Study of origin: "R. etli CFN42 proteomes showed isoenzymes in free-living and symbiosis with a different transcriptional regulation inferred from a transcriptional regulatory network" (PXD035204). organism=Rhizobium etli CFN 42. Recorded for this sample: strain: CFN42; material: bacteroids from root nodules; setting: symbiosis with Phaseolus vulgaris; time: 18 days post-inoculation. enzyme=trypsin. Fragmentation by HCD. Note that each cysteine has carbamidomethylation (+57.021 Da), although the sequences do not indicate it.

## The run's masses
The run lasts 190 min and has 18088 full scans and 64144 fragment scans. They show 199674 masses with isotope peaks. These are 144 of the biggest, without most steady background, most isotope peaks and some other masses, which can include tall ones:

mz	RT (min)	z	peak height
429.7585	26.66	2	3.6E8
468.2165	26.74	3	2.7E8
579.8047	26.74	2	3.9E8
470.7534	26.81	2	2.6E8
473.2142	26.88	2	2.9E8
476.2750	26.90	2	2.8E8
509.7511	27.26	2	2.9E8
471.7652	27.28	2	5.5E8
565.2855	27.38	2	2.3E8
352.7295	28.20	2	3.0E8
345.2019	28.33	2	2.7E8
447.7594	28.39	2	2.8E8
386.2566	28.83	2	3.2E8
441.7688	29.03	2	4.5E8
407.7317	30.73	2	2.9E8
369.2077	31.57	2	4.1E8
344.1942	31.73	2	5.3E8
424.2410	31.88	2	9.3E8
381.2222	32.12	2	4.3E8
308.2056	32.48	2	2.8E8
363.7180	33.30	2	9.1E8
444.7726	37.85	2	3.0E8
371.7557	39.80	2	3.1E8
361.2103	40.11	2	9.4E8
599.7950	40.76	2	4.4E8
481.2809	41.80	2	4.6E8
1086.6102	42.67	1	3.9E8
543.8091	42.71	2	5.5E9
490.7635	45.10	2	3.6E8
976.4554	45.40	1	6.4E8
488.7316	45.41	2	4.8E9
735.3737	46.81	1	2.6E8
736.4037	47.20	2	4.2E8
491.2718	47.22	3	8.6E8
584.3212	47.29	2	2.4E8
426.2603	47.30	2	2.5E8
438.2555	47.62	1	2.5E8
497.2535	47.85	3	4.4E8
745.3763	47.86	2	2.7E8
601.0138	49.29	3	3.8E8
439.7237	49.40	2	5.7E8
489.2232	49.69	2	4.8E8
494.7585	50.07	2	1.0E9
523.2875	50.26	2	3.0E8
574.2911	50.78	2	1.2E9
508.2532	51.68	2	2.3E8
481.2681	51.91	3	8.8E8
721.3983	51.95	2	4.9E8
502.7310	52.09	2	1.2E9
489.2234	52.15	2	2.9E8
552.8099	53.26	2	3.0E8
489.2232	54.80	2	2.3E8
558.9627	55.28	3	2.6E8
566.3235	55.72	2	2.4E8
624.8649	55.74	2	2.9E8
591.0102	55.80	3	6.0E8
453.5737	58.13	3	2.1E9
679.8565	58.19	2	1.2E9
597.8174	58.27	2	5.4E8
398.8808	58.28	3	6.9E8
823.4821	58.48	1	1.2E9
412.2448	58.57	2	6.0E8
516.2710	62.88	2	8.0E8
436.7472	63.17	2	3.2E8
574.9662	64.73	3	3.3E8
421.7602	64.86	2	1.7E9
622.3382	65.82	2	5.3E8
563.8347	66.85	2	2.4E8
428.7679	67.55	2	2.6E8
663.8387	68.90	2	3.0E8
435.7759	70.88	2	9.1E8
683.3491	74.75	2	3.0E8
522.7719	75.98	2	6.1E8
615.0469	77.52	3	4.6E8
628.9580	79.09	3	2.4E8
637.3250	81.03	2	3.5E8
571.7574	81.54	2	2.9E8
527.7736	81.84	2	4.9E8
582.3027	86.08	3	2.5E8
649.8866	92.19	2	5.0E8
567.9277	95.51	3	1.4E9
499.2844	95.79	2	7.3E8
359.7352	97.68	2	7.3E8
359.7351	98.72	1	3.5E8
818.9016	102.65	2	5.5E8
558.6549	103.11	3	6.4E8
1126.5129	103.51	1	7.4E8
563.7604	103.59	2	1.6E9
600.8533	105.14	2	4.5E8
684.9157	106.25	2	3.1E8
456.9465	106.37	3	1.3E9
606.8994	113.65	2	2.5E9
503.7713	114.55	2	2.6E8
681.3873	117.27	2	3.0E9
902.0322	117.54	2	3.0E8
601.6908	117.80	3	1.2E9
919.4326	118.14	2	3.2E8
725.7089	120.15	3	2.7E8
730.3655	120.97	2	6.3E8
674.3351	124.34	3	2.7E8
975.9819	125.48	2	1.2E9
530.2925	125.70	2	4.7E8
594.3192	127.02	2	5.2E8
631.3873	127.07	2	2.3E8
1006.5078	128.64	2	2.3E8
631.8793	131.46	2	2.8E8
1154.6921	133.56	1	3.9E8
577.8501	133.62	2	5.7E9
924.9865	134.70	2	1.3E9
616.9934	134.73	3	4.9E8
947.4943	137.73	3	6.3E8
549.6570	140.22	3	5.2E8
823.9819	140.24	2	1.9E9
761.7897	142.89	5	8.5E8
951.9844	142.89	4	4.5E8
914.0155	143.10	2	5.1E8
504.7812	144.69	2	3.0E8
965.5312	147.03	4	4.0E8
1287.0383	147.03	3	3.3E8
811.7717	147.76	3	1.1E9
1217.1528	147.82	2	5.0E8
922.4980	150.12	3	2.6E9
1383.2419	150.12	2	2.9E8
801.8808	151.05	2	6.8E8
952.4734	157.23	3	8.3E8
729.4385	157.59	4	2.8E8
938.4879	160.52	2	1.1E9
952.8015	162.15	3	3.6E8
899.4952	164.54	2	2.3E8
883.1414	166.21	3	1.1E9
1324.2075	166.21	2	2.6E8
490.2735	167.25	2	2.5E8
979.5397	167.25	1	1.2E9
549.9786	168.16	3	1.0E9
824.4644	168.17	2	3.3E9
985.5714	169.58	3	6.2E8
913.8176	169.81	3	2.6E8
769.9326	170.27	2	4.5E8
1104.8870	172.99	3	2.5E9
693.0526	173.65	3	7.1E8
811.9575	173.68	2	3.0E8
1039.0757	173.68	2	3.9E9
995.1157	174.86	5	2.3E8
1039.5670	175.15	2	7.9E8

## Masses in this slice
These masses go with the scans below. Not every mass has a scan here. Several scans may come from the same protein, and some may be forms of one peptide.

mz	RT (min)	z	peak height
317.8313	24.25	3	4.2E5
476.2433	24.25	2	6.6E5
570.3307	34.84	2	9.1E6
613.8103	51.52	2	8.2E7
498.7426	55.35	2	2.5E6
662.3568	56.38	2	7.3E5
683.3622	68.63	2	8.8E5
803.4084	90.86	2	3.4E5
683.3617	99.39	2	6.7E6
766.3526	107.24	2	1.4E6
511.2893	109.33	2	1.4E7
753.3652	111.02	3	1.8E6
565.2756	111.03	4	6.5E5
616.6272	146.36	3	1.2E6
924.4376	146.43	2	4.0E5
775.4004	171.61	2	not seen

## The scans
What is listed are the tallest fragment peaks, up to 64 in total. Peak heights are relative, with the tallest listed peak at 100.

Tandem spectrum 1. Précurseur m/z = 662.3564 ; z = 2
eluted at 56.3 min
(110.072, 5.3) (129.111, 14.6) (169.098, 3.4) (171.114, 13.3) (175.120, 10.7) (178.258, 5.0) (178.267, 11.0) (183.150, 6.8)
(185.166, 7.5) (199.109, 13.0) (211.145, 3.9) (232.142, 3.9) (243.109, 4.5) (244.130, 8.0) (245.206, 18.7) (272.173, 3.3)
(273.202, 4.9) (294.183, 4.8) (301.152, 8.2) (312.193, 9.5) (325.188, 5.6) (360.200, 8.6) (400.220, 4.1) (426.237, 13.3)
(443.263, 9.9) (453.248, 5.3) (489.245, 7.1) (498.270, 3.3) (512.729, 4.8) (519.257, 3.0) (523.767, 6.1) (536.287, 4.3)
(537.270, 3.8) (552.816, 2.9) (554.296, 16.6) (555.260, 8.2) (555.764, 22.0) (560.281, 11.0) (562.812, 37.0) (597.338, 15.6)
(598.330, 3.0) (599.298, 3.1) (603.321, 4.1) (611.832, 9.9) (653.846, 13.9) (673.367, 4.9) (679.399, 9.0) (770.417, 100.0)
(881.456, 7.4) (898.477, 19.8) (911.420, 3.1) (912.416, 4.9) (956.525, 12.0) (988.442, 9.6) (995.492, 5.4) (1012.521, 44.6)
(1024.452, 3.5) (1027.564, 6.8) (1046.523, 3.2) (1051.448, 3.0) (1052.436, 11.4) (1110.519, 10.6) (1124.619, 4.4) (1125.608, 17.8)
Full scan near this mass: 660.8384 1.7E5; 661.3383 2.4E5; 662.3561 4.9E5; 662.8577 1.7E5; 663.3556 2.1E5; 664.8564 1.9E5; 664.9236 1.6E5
Sequence: TPINQPIAEQGR
ID confidence: confident
Peak labels:
* 175.12 = y1
* 232.14 = y2
* 360.20 = y3
* 489.25 = y4
* 560.28 = y5
* 673.37 = y6
* 770.42 = y7
* 898.48 = y8
* 1012.52 = y9
* 1125.61 = y10
* 611.83 = y11^2
* 199.11 = b2
* 312.19 = b3
* 426.24 = b4
* 554.30 = b5
* 881.46 = y8-17
* 995.49 = y9-17
* 603.32 = y11-17^2
* 294.18 = b3-18
* 536.29 = b5-18
* 537.27 = b5-17
* 171.11 = a2
* 653.85 = precursor-17^2
* 183.15 = int(PI-28)
* 211.15 = int(PI)
* 243.11 = int(NQ)
* 325.19 = int(PIN)
* 453.25 = int(PINQ)

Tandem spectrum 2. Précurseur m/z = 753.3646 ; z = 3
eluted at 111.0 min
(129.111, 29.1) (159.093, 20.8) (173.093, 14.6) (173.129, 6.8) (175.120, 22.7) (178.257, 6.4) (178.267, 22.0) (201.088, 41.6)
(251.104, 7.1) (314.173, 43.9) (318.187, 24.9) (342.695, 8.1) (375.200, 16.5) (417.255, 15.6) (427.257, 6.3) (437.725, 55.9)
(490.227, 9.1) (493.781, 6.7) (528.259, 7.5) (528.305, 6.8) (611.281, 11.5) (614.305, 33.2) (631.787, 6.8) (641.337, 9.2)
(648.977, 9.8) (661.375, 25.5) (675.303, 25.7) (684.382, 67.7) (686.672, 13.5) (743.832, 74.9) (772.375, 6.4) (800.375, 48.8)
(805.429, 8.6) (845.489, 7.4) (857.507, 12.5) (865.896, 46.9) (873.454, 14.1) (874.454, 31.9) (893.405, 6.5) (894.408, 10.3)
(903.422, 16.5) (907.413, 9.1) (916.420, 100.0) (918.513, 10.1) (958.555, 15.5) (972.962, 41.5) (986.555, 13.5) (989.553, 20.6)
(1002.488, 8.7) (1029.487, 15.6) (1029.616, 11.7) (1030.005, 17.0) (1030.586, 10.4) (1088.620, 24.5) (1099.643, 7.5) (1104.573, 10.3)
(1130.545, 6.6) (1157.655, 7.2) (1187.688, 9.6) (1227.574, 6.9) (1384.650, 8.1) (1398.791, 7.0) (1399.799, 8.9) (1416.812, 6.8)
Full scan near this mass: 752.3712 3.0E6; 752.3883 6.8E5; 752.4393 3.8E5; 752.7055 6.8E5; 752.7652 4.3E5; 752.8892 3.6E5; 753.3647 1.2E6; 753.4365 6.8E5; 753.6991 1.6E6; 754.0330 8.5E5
Sequence: AELLTMIHSSGEDLRDDAER
ID confidence: confident
Peak labels:
* 175.12 = y1
* 375.20 = y3
* 490.23 = y4
* 437.73 = y7^2
* 631.79 = y11^2
* 675.30 = y12^2
* 743.83 = y13^2
* 800.38 = y14^2
* 865.90 = y15^2
* 916.42 = y16^2
* 972.96 = y17^2
* 648.98 = y17^3
* 686.67 = y18^3
* 201.09 = b2
* 314.17 = b3
* 427.26 = b4
* 528.31 = b5
* 1384.65 = b13
* 907.41 = y16-18^2
* 641.34 = b6-18
* 173.09 = a2

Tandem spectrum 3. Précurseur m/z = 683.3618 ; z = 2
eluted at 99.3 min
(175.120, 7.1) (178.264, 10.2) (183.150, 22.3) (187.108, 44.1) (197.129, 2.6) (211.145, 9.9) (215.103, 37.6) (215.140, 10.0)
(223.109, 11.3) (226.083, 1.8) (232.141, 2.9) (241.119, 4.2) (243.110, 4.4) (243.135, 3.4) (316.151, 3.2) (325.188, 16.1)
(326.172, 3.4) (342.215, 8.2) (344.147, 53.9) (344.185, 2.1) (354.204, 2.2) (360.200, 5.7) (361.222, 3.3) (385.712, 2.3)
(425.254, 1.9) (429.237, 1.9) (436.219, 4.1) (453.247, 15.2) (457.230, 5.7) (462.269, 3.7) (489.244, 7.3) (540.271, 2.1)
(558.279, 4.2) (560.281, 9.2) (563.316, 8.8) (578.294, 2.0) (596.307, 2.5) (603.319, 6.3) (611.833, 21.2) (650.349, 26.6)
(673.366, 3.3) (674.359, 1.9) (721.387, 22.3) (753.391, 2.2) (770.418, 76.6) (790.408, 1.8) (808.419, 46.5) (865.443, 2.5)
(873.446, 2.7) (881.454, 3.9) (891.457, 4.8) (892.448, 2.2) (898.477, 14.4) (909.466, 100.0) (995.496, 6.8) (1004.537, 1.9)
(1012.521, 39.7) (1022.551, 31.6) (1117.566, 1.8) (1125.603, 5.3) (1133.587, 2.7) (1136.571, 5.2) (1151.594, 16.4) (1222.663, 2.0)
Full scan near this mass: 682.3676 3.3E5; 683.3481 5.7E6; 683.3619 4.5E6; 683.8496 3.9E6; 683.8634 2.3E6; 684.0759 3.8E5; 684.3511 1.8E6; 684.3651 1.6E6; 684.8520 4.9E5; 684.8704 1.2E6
Against scan 1, this peptide measures about 42.01 Da heavier. Shared peaks include scan 1's y4, y5, y6, y7, y8, y9, y10 and y11^2. Shifted by that mass: that scan's b2 to 241.12, b3 to 354.20, b5 to 596.31.
Sequence: (ac)-TPINQPIAEQGR
ID confidence: confident
Peak labels:
* 175.12 = y1
* 232.14 = y2
* 360.20 = y3
* 489.24 = y4
* 560.28 = y5
* 673.37 = y6
* 770.42 = y7
* 385.71 = y7^2
* 898.48 = y8
* 1012.52 = y9
* 1125.60 = y10
* 1222.66 = y11
* 611.83 = y11^2
* 241.12 = b2
* 354.20 = b3
* 596.31 = b5
* 753.39 = y7-17
* 881.45 = y8-17
* 995.50 = y9-17
* 603.32 = y11-17^2
* 223.11 = b2-18
* 578.29 = b5-18
* 1117.57 = b10-17
* 674.36 = precursor-18^2
* 325.19 = int(PIN)
* 453.25 = int(PINQ)
Probable second peptide in the scan: DVEITSASTTSVR, 2+, precursor 683.35. Ions: b2 215.10, b3 344.15, y3 361.22, b4 457.23, y4 462.27, b5 558.28, y5 563.32, y6 650.35, y7 721.39, y8 808.42, y9 909.47, y10 1022.55, y11 1151.59

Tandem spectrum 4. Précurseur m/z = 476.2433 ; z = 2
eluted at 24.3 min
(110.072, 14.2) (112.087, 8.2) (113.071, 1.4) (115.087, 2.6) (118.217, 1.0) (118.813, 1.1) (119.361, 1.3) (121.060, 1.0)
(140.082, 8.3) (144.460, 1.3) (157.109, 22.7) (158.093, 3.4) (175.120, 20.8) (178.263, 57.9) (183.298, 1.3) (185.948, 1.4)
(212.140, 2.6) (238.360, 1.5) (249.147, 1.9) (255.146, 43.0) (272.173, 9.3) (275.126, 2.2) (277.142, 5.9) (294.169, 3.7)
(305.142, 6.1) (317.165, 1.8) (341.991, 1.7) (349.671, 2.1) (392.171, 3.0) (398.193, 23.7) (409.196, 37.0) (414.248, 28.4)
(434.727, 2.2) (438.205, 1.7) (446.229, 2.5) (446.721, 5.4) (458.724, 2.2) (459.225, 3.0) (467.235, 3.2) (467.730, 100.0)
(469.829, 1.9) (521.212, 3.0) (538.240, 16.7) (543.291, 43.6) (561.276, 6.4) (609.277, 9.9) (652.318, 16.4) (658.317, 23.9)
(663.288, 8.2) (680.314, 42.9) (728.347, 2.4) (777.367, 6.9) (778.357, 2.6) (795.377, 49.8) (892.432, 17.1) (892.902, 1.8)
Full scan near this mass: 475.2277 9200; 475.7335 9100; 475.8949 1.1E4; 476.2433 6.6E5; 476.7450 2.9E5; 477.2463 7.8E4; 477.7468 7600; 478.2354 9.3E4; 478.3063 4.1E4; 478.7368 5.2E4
Sequence: RHDEAAPR
ID confidence: confident
Peak labels:
* 175.12 = y1
* 272.17 = y2
* 414.25 = y4
* 543.29 = y5
* 658.32 = y6
* 795.38 = y7
* 398.19 = y7^2
* 294.17 = b2
* 409.20 = b3
* 538.24 = b4
* 609.28 = b5
* 305.14 = b5^2
* 680.31 = b6
* 777.37 = b7
* 157.11 = y1-18
* 158.09 = y1-17
* 255.15 = y2-17
* 778.36 = y7-17
* 277.14 = b2-17
* 392.17 = b3-17
* 521.21 = b4-17
* 663.29 = b6-17
* 652.32 = a6
* 467.24 = precursor-18^2
* 467.73 = precursor-17^2
* 110.07 = imm. H
* 112.09 = imm. R-17

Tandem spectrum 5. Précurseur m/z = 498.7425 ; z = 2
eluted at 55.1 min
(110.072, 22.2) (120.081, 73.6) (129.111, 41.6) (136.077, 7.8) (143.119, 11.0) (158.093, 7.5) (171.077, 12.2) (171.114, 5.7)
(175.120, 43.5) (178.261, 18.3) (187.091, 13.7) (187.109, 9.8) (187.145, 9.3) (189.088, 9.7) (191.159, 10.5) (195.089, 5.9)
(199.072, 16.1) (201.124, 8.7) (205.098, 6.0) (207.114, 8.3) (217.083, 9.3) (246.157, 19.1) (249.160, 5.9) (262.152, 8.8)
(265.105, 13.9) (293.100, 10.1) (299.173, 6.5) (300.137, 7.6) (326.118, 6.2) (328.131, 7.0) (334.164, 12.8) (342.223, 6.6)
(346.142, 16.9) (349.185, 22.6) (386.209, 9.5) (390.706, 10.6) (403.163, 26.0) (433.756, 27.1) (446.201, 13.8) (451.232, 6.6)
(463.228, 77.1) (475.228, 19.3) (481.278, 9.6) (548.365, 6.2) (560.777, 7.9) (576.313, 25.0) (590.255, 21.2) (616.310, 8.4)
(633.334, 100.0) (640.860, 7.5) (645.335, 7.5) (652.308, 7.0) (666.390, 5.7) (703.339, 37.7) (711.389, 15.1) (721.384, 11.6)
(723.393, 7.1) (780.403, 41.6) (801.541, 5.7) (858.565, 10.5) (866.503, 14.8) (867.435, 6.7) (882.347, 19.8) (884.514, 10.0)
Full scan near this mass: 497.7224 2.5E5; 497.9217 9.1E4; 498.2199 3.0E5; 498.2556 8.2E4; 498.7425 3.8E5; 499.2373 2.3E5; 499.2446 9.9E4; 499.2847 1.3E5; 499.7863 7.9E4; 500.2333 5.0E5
Sequence: ESFGLNSSR
ID confidence: confident
Peak labels:
* 175.12 = y1
* 262.15 = y2
* 349.19 = y3
* 463.23 = y4
* 576.31 = y5
* 633.33 = y6
* 780.40 = y7
* 390.71 = y7^2
* 867.44 = y8
* 217.08 = b2
* 158.09 = y1-17
* 446.20 = y4-17
* 616.31 = y6-17
* 199.07 = b2-18
* 346.14 = b3-18
* 403.16 = b4-18
* 189.09 = a2
* 143.12 = int(GL-28)
* 171.11 = int(GL)
* 205.10 = int(FG)
* 120.08 = imm. F

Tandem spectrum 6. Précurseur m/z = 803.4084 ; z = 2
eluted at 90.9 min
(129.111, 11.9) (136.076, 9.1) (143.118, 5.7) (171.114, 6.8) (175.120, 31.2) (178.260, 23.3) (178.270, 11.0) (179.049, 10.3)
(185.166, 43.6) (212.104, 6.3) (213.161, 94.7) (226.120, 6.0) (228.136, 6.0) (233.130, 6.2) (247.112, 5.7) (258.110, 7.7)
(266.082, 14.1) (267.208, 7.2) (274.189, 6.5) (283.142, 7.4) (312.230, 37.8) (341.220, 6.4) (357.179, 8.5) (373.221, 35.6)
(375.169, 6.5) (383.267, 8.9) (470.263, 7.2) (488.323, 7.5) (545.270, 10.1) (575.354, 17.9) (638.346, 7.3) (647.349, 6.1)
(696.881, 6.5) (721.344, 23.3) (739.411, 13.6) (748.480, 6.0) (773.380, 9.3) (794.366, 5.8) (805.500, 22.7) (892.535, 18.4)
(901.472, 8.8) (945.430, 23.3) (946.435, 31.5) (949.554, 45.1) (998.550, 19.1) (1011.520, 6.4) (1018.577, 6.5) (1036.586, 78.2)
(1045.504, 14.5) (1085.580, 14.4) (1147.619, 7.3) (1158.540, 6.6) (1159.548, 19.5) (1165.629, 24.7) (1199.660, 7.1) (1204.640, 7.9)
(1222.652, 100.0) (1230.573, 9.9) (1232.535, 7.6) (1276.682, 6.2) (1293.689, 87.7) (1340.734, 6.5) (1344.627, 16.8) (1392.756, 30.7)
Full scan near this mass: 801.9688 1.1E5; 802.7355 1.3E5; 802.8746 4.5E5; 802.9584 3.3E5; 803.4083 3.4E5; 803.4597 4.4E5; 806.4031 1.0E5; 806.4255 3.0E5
Sequence: YASAQSPGRPVILSC
ID confidence: tentative
Peak labels:
* 179.05 = y1
* 266.08 = y2
* 998.55 = y9
* 1085.58 = y10
* 1340.73 = b13
* 375.17 = b4-18
* 136.08 = imm. Y

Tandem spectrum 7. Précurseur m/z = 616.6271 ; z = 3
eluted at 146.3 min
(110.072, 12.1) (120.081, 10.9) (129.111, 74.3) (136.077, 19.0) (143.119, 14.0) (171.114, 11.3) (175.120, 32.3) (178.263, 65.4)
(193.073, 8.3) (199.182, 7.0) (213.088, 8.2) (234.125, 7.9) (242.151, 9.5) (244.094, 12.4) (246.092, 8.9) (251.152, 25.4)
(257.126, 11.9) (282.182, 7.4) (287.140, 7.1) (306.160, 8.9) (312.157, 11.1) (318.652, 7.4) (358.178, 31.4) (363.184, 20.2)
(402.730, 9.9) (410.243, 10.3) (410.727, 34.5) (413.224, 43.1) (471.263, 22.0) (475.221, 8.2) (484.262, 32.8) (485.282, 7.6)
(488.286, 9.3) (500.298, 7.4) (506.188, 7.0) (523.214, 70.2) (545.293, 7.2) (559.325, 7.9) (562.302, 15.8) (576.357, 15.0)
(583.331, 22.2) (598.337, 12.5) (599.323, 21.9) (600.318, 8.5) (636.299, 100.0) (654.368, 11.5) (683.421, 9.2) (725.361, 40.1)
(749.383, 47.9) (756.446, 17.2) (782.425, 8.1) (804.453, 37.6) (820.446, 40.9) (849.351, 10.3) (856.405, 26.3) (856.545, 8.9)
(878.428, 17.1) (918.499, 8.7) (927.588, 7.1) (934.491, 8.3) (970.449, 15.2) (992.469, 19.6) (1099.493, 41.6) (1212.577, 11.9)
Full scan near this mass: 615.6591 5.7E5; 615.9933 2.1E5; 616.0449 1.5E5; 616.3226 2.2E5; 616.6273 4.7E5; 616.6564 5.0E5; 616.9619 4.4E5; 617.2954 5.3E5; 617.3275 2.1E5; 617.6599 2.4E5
Sequence: LHPDVYMNELLCGMR
ID confidence: confident
Peak labels:
* 175.12 = y1
* 306.16 = y2
* 363.18 = y3
* 523.21 = y4
* 636.30 = y5
* 318.65 = y5^2
* 749.38 = y6
* 878.43 = y7
* 992.47 = y8
* 251.15 = b2
* 562.30 = b5
* 725.36 = b6
* 856.41 = b7
* 970.45 = b8
* 1099.49 = b9
* 1212.58 = b10
* 506.19 = y4-17
* 213.09 = int(PD)
* 244.09 = int(NE)
* 246.09 = int(MN)
* 312.16 = int(PDV)
* 475.22 = int(PDVY)
* 110.07 = imm. H
* 136.08 = imm. Y

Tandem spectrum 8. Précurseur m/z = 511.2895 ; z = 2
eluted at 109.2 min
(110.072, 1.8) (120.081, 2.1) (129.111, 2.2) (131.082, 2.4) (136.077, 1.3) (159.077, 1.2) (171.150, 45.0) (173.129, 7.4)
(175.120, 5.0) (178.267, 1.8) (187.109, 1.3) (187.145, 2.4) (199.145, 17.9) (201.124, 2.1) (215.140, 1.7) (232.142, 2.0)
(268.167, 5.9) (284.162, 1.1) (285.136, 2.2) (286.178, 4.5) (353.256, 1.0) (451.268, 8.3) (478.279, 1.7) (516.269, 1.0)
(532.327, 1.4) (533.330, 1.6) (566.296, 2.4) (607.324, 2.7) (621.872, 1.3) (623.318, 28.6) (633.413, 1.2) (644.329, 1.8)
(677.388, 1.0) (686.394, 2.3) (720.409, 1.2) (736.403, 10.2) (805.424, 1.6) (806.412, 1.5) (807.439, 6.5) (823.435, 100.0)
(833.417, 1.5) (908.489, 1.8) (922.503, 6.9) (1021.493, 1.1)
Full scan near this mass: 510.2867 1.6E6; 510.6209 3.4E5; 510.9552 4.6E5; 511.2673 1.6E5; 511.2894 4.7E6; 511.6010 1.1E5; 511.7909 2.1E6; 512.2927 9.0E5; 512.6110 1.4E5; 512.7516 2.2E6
Sequence: VVSIGDYIR
ID confidence: confident
Peak labels:
* 175.12 = y1
* 451.27 = y3
* 566.30 = y4
* 623.32 = y5
* 736.40 = y6
* 823.44 = y7
* 922.50 = y8
* 199.15 = b2
* 286.18 = b3
* 805.42 = y7-18
* 806.41 = y7-17
* 268.17 = b3-18
* 171.15 = a2
* 173.13 = int(SI-28)
* 187.11 = int(VS)
* 201.12 = int(SI)
* 136.08 = imm. Y

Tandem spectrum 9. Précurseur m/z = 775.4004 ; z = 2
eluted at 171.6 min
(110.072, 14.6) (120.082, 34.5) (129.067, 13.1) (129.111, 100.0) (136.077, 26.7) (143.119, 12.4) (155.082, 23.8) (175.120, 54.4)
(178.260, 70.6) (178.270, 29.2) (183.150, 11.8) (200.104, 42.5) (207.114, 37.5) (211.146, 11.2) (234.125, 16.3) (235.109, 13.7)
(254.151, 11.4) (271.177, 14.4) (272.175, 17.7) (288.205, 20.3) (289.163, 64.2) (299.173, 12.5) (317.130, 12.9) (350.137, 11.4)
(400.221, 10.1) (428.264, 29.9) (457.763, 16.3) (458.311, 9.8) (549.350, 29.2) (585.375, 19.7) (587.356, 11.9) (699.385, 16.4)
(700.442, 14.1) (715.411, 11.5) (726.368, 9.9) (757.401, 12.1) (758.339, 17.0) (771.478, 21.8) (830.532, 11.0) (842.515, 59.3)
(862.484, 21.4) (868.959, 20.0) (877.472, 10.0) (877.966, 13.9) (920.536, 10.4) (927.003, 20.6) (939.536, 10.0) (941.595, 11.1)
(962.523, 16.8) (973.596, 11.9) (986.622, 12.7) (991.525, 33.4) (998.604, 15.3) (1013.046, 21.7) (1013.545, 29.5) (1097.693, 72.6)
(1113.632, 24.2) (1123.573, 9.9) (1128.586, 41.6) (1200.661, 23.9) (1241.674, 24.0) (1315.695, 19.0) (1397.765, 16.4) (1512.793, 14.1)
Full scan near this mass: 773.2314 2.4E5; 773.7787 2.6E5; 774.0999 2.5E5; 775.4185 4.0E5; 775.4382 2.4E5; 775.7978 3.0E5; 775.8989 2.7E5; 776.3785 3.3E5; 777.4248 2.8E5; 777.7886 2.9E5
Sequence: SFDSN(deam)GVAAIEGLIR
ID confidence: confident
Peak labels:
* 175.12 = y1
* 288.21 = y2
* 458.31 = y4
* 587.36 = y5
* 700.44 = y6
* 771.48 = y7
* 842.52 = y8
* 998.60 = y10
* 1113.63 = y11
* 1200.66 = y12
* 1315.70 = y13
* 235.11 = b2
* 350.14 = b3
* 271.18 = y2-17
* 207.11 = a2
* 299.17 = int(GVAA)
* 120.08 = imm. F

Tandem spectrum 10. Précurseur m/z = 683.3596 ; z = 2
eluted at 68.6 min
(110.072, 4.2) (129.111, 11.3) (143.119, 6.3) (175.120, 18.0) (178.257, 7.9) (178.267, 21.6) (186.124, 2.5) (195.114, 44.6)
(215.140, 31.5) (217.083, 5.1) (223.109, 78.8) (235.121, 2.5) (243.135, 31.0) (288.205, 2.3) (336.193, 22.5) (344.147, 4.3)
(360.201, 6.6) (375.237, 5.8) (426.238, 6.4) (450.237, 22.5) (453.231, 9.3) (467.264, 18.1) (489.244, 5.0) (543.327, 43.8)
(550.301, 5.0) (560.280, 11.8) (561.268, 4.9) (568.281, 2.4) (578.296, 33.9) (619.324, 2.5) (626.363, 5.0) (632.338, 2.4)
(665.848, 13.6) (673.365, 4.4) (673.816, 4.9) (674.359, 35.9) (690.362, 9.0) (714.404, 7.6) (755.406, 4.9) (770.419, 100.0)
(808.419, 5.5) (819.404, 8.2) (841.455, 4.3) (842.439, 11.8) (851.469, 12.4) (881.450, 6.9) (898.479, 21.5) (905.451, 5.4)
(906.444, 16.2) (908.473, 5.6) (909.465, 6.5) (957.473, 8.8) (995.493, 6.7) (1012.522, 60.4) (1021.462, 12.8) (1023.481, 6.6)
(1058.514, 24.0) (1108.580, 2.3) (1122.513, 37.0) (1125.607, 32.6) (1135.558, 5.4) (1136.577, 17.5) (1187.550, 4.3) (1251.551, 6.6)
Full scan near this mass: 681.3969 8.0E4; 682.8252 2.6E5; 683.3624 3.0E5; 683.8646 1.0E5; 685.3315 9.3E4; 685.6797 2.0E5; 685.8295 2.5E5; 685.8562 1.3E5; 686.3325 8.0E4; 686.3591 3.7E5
The same precursor as scan 3, but 31 min earlier. Shared peaks include that scan's y3, y4, y5, y6, y7, y8, y9 and y10.
Sequence: (ac)-TPINQPIAEQGR
ID confidence: confident
Peak labels:
* 175.12 = y1
* 360.20 = y3
* 489.24 = y4
* 560.28 = y5
* 673.37 = y6
* 770.42 = y7
* 898.48 = y8
* 1012.52 = y9
* 1125.61 = y10
* 881.45 = y8-17
* 995.49 = y9-17
* 1108.58 = y10-17
* 223.11 = b2-18
* 336.19 = b3-18
* 450.24 = b4-18
* 578.30 = b5-18
* 674.36 = precursor-18^2
* 550.30 = int(PINQP)
Probable second peptide in the scan: IETDSEM(ox)PASLR, 2+, precursor 682.82. Ions: b2 243.14, y2 288.21, y3 375.24, y5 543.33, y6 690.36, y7 819.40, y8 906.44, y9 1021.46, y10 1122.51, y11 1251.55

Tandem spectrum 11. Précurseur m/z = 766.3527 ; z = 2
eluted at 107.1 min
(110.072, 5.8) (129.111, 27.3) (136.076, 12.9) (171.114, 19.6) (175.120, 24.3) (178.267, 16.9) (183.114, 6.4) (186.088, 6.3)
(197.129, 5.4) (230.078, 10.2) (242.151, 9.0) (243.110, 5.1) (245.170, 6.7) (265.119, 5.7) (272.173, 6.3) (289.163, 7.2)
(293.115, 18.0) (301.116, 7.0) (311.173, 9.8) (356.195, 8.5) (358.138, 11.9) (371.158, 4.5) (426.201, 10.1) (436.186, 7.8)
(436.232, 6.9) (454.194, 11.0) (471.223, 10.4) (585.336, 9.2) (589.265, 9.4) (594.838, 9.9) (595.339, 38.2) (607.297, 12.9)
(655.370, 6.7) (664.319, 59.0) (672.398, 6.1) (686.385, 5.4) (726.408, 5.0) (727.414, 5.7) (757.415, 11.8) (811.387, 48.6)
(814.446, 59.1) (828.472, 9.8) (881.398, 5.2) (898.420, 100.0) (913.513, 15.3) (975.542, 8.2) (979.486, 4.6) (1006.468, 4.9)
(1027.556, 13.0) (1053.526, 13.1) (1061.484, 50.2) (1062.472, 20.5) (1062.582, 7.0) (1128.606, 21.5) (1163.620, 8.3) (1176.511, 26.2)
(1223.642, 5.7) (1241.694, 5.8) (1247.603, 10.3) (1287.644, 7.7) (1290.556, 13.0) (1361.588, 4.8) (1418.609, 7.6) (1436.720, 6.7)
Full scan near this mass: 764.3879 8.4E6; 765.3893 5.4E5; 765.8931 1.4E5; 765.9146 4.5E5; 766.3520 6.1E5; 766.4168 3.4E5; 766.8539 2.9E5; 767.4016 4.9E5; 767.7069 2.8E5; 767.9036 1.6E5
Sequence: LGANDYSFGGNFNR
ID confidence: confident
Peak labels:
* 175.12 = y1
* 289.16 = y2
* 436.23 = y3
* 607.30 = y5
* 664.32 = y6
* 811.39 = y7
* 898.42 = y8
* 1061.48 = y9
* 1176.51 = y10
* 1290.56 = y11
* 1361.59 = y12
* 1418.61 = y13
* 171.11 = b2
* 242.15 = b3
* 356.20 = b4
* 471.22 = b5
* 881.40 = y8-17
* 454.19 = b5-17
* 186.09 = int(AN)
* 230.08 = int(ND)
* 243.11 = int(GAN)
* 301.12 = int(AND)
* 358.14 = int(GAND)
* 136.08 = imm. Y

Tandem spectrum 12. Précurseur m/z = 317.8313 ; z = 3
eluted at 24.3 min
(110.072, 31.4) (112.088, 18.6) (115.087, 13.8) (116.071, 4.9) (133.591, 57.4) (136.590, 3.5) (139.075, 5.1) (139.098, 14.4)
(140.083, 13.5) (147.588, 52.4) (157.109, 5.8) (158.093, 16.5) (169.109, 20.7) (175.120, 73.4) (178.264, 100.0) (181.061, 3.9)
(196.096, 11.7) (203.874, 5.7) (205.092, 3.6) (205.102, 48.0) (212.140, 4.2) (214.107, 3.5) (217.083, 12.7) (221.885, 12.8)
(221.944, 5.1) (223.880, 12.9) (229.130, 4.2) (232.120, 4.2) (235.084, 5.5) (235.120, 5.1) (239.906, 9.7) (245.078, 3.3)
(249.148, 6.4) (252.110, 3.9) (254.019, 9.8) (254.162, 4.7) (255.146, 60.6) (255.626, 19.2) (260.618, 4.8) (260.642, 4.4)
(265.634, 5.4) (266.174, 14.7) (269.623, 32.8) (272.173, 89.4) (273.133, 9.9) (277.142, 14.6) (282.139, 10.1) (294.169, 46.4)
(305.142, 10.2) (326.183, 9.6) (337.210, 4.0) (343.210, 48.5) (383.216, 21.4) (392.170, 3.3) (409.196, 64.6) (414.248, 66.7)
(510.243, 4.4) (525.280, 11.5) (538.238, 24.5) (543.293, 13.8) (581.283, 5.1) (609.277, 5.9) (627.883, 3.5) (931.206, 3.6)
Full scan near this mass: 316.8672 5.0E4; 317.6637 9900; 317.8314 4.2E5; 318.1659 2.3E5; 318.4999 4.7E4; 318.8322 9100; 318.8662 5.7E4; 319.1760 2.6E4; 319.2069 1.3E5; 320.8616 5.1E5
Same neutral mass as scan 4, in a different charge state and at about the same time. Shared peaks include that scan's b3, b4, b5, b5^2, y1, y2, y4 and y5.
Sequence: RHDEAAPR
ID confidence: confident
Peak labels:
* 175.12 = y1
* 272.17 = y2
* 136.59 = y2^2
* 343.21 = y3
* 414.25 = y4
* 543.29 = y5
* 294.17 = b2
* 147.59 = b2^2
* 409.20 = b3
* 205.10 = b3^2
* 538.24 = b4
* 269.62 = b4^2
* 609.28 = b5
* 305.14 = b5^2
* 157.11 = y1-18
* 158.09 = y1-17
* 254.16 = y2-18
* 255.15 = y2-17
* 326.18 = y3-17
* 525.28 = y5-18
* 277.14 = b2-17
* 139.08 = b2-17^2
* 392.17 = b3-17
* 196.10 = b3-18^2
* 260.62 = b4-18^2
* 266.17 = a2
* 510.24 = a4
* 581.28 = a5
* 217.08 = int(DE-28)
* 245.08 = int(DE)
* 110.07 = imm. H
* 112.09 = imm. R-17

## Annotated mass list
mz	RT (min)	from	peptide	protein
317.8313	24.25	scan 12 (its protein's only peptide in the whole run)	RHDEAAPR	Hypothetical conserved protein (Q2KA72) (rests on one peptide)
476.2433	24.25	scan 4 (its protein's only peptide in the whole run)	RHDEAAPR	Hypothetical conserved protein (Q2KA72) (rests on one peptide)
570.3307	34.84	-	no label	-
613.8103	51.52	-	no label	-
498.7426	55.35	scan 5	ESFGLNSSR	Uncharacterized protein (Q2KDM9)
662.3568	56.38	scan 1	TPINQPIAEQGR	gguB
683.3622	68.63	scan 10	(ac)-TPINQPIAEQGR	gguB
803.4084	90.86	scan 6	YASAQSPGRPVILSC (only a guess)	Hypothetical conserved protein (Q2K868), if the peptide is right
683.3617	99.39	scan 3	(ac)-TPINQPIAEQGR	gguB
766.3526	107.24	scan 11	LGANDYSFGGNFNR	Hypothetical conserved protein (Q2K868)
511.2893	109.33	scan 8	VVSIGDYIR	gguB
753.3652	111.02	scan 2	AELLTMIHSSGEDLRDDAER	Uncharacterized protein (Q2KDM9)
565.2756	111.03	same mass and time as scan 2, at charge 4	AELLTMIHSSGEDLRDDAER	Uncharacterized protein (Q2KDM9)
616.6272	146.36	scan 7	LHPDVYMNELLCGMR	Uncharacterized protein (Q2KDM9)
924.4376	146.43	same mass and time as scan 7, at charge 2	LHPDVYMNELLCGMR	Uncharacterized protein (Q2KDM9)
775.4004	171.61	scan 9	SFDSN(deam)GVAAIEGLIR	Hypothetical conserved protein (Q2K868)

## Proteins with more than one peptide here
- Scans 1, 3, 8 and 10: 2 peptides of Xylose transport system permease protein XylH (gguB, Q2K5F7). These scans cover residues 2-22 of its 403 residues.
- Scans 2, 5 and 7: 3 peptides of Uncharacterized protein (RHE_CH00233, Q2KDM9). These scans cover residues 219-262 of its 291 residues.
- Scans 9 and 11: 2 peptides of Hypothetical conserved protein (RHE_CH02187, Q2K868). These scans cover residues 132-145 and 164-178 of its 299 residues. Scan 6 may belong here too.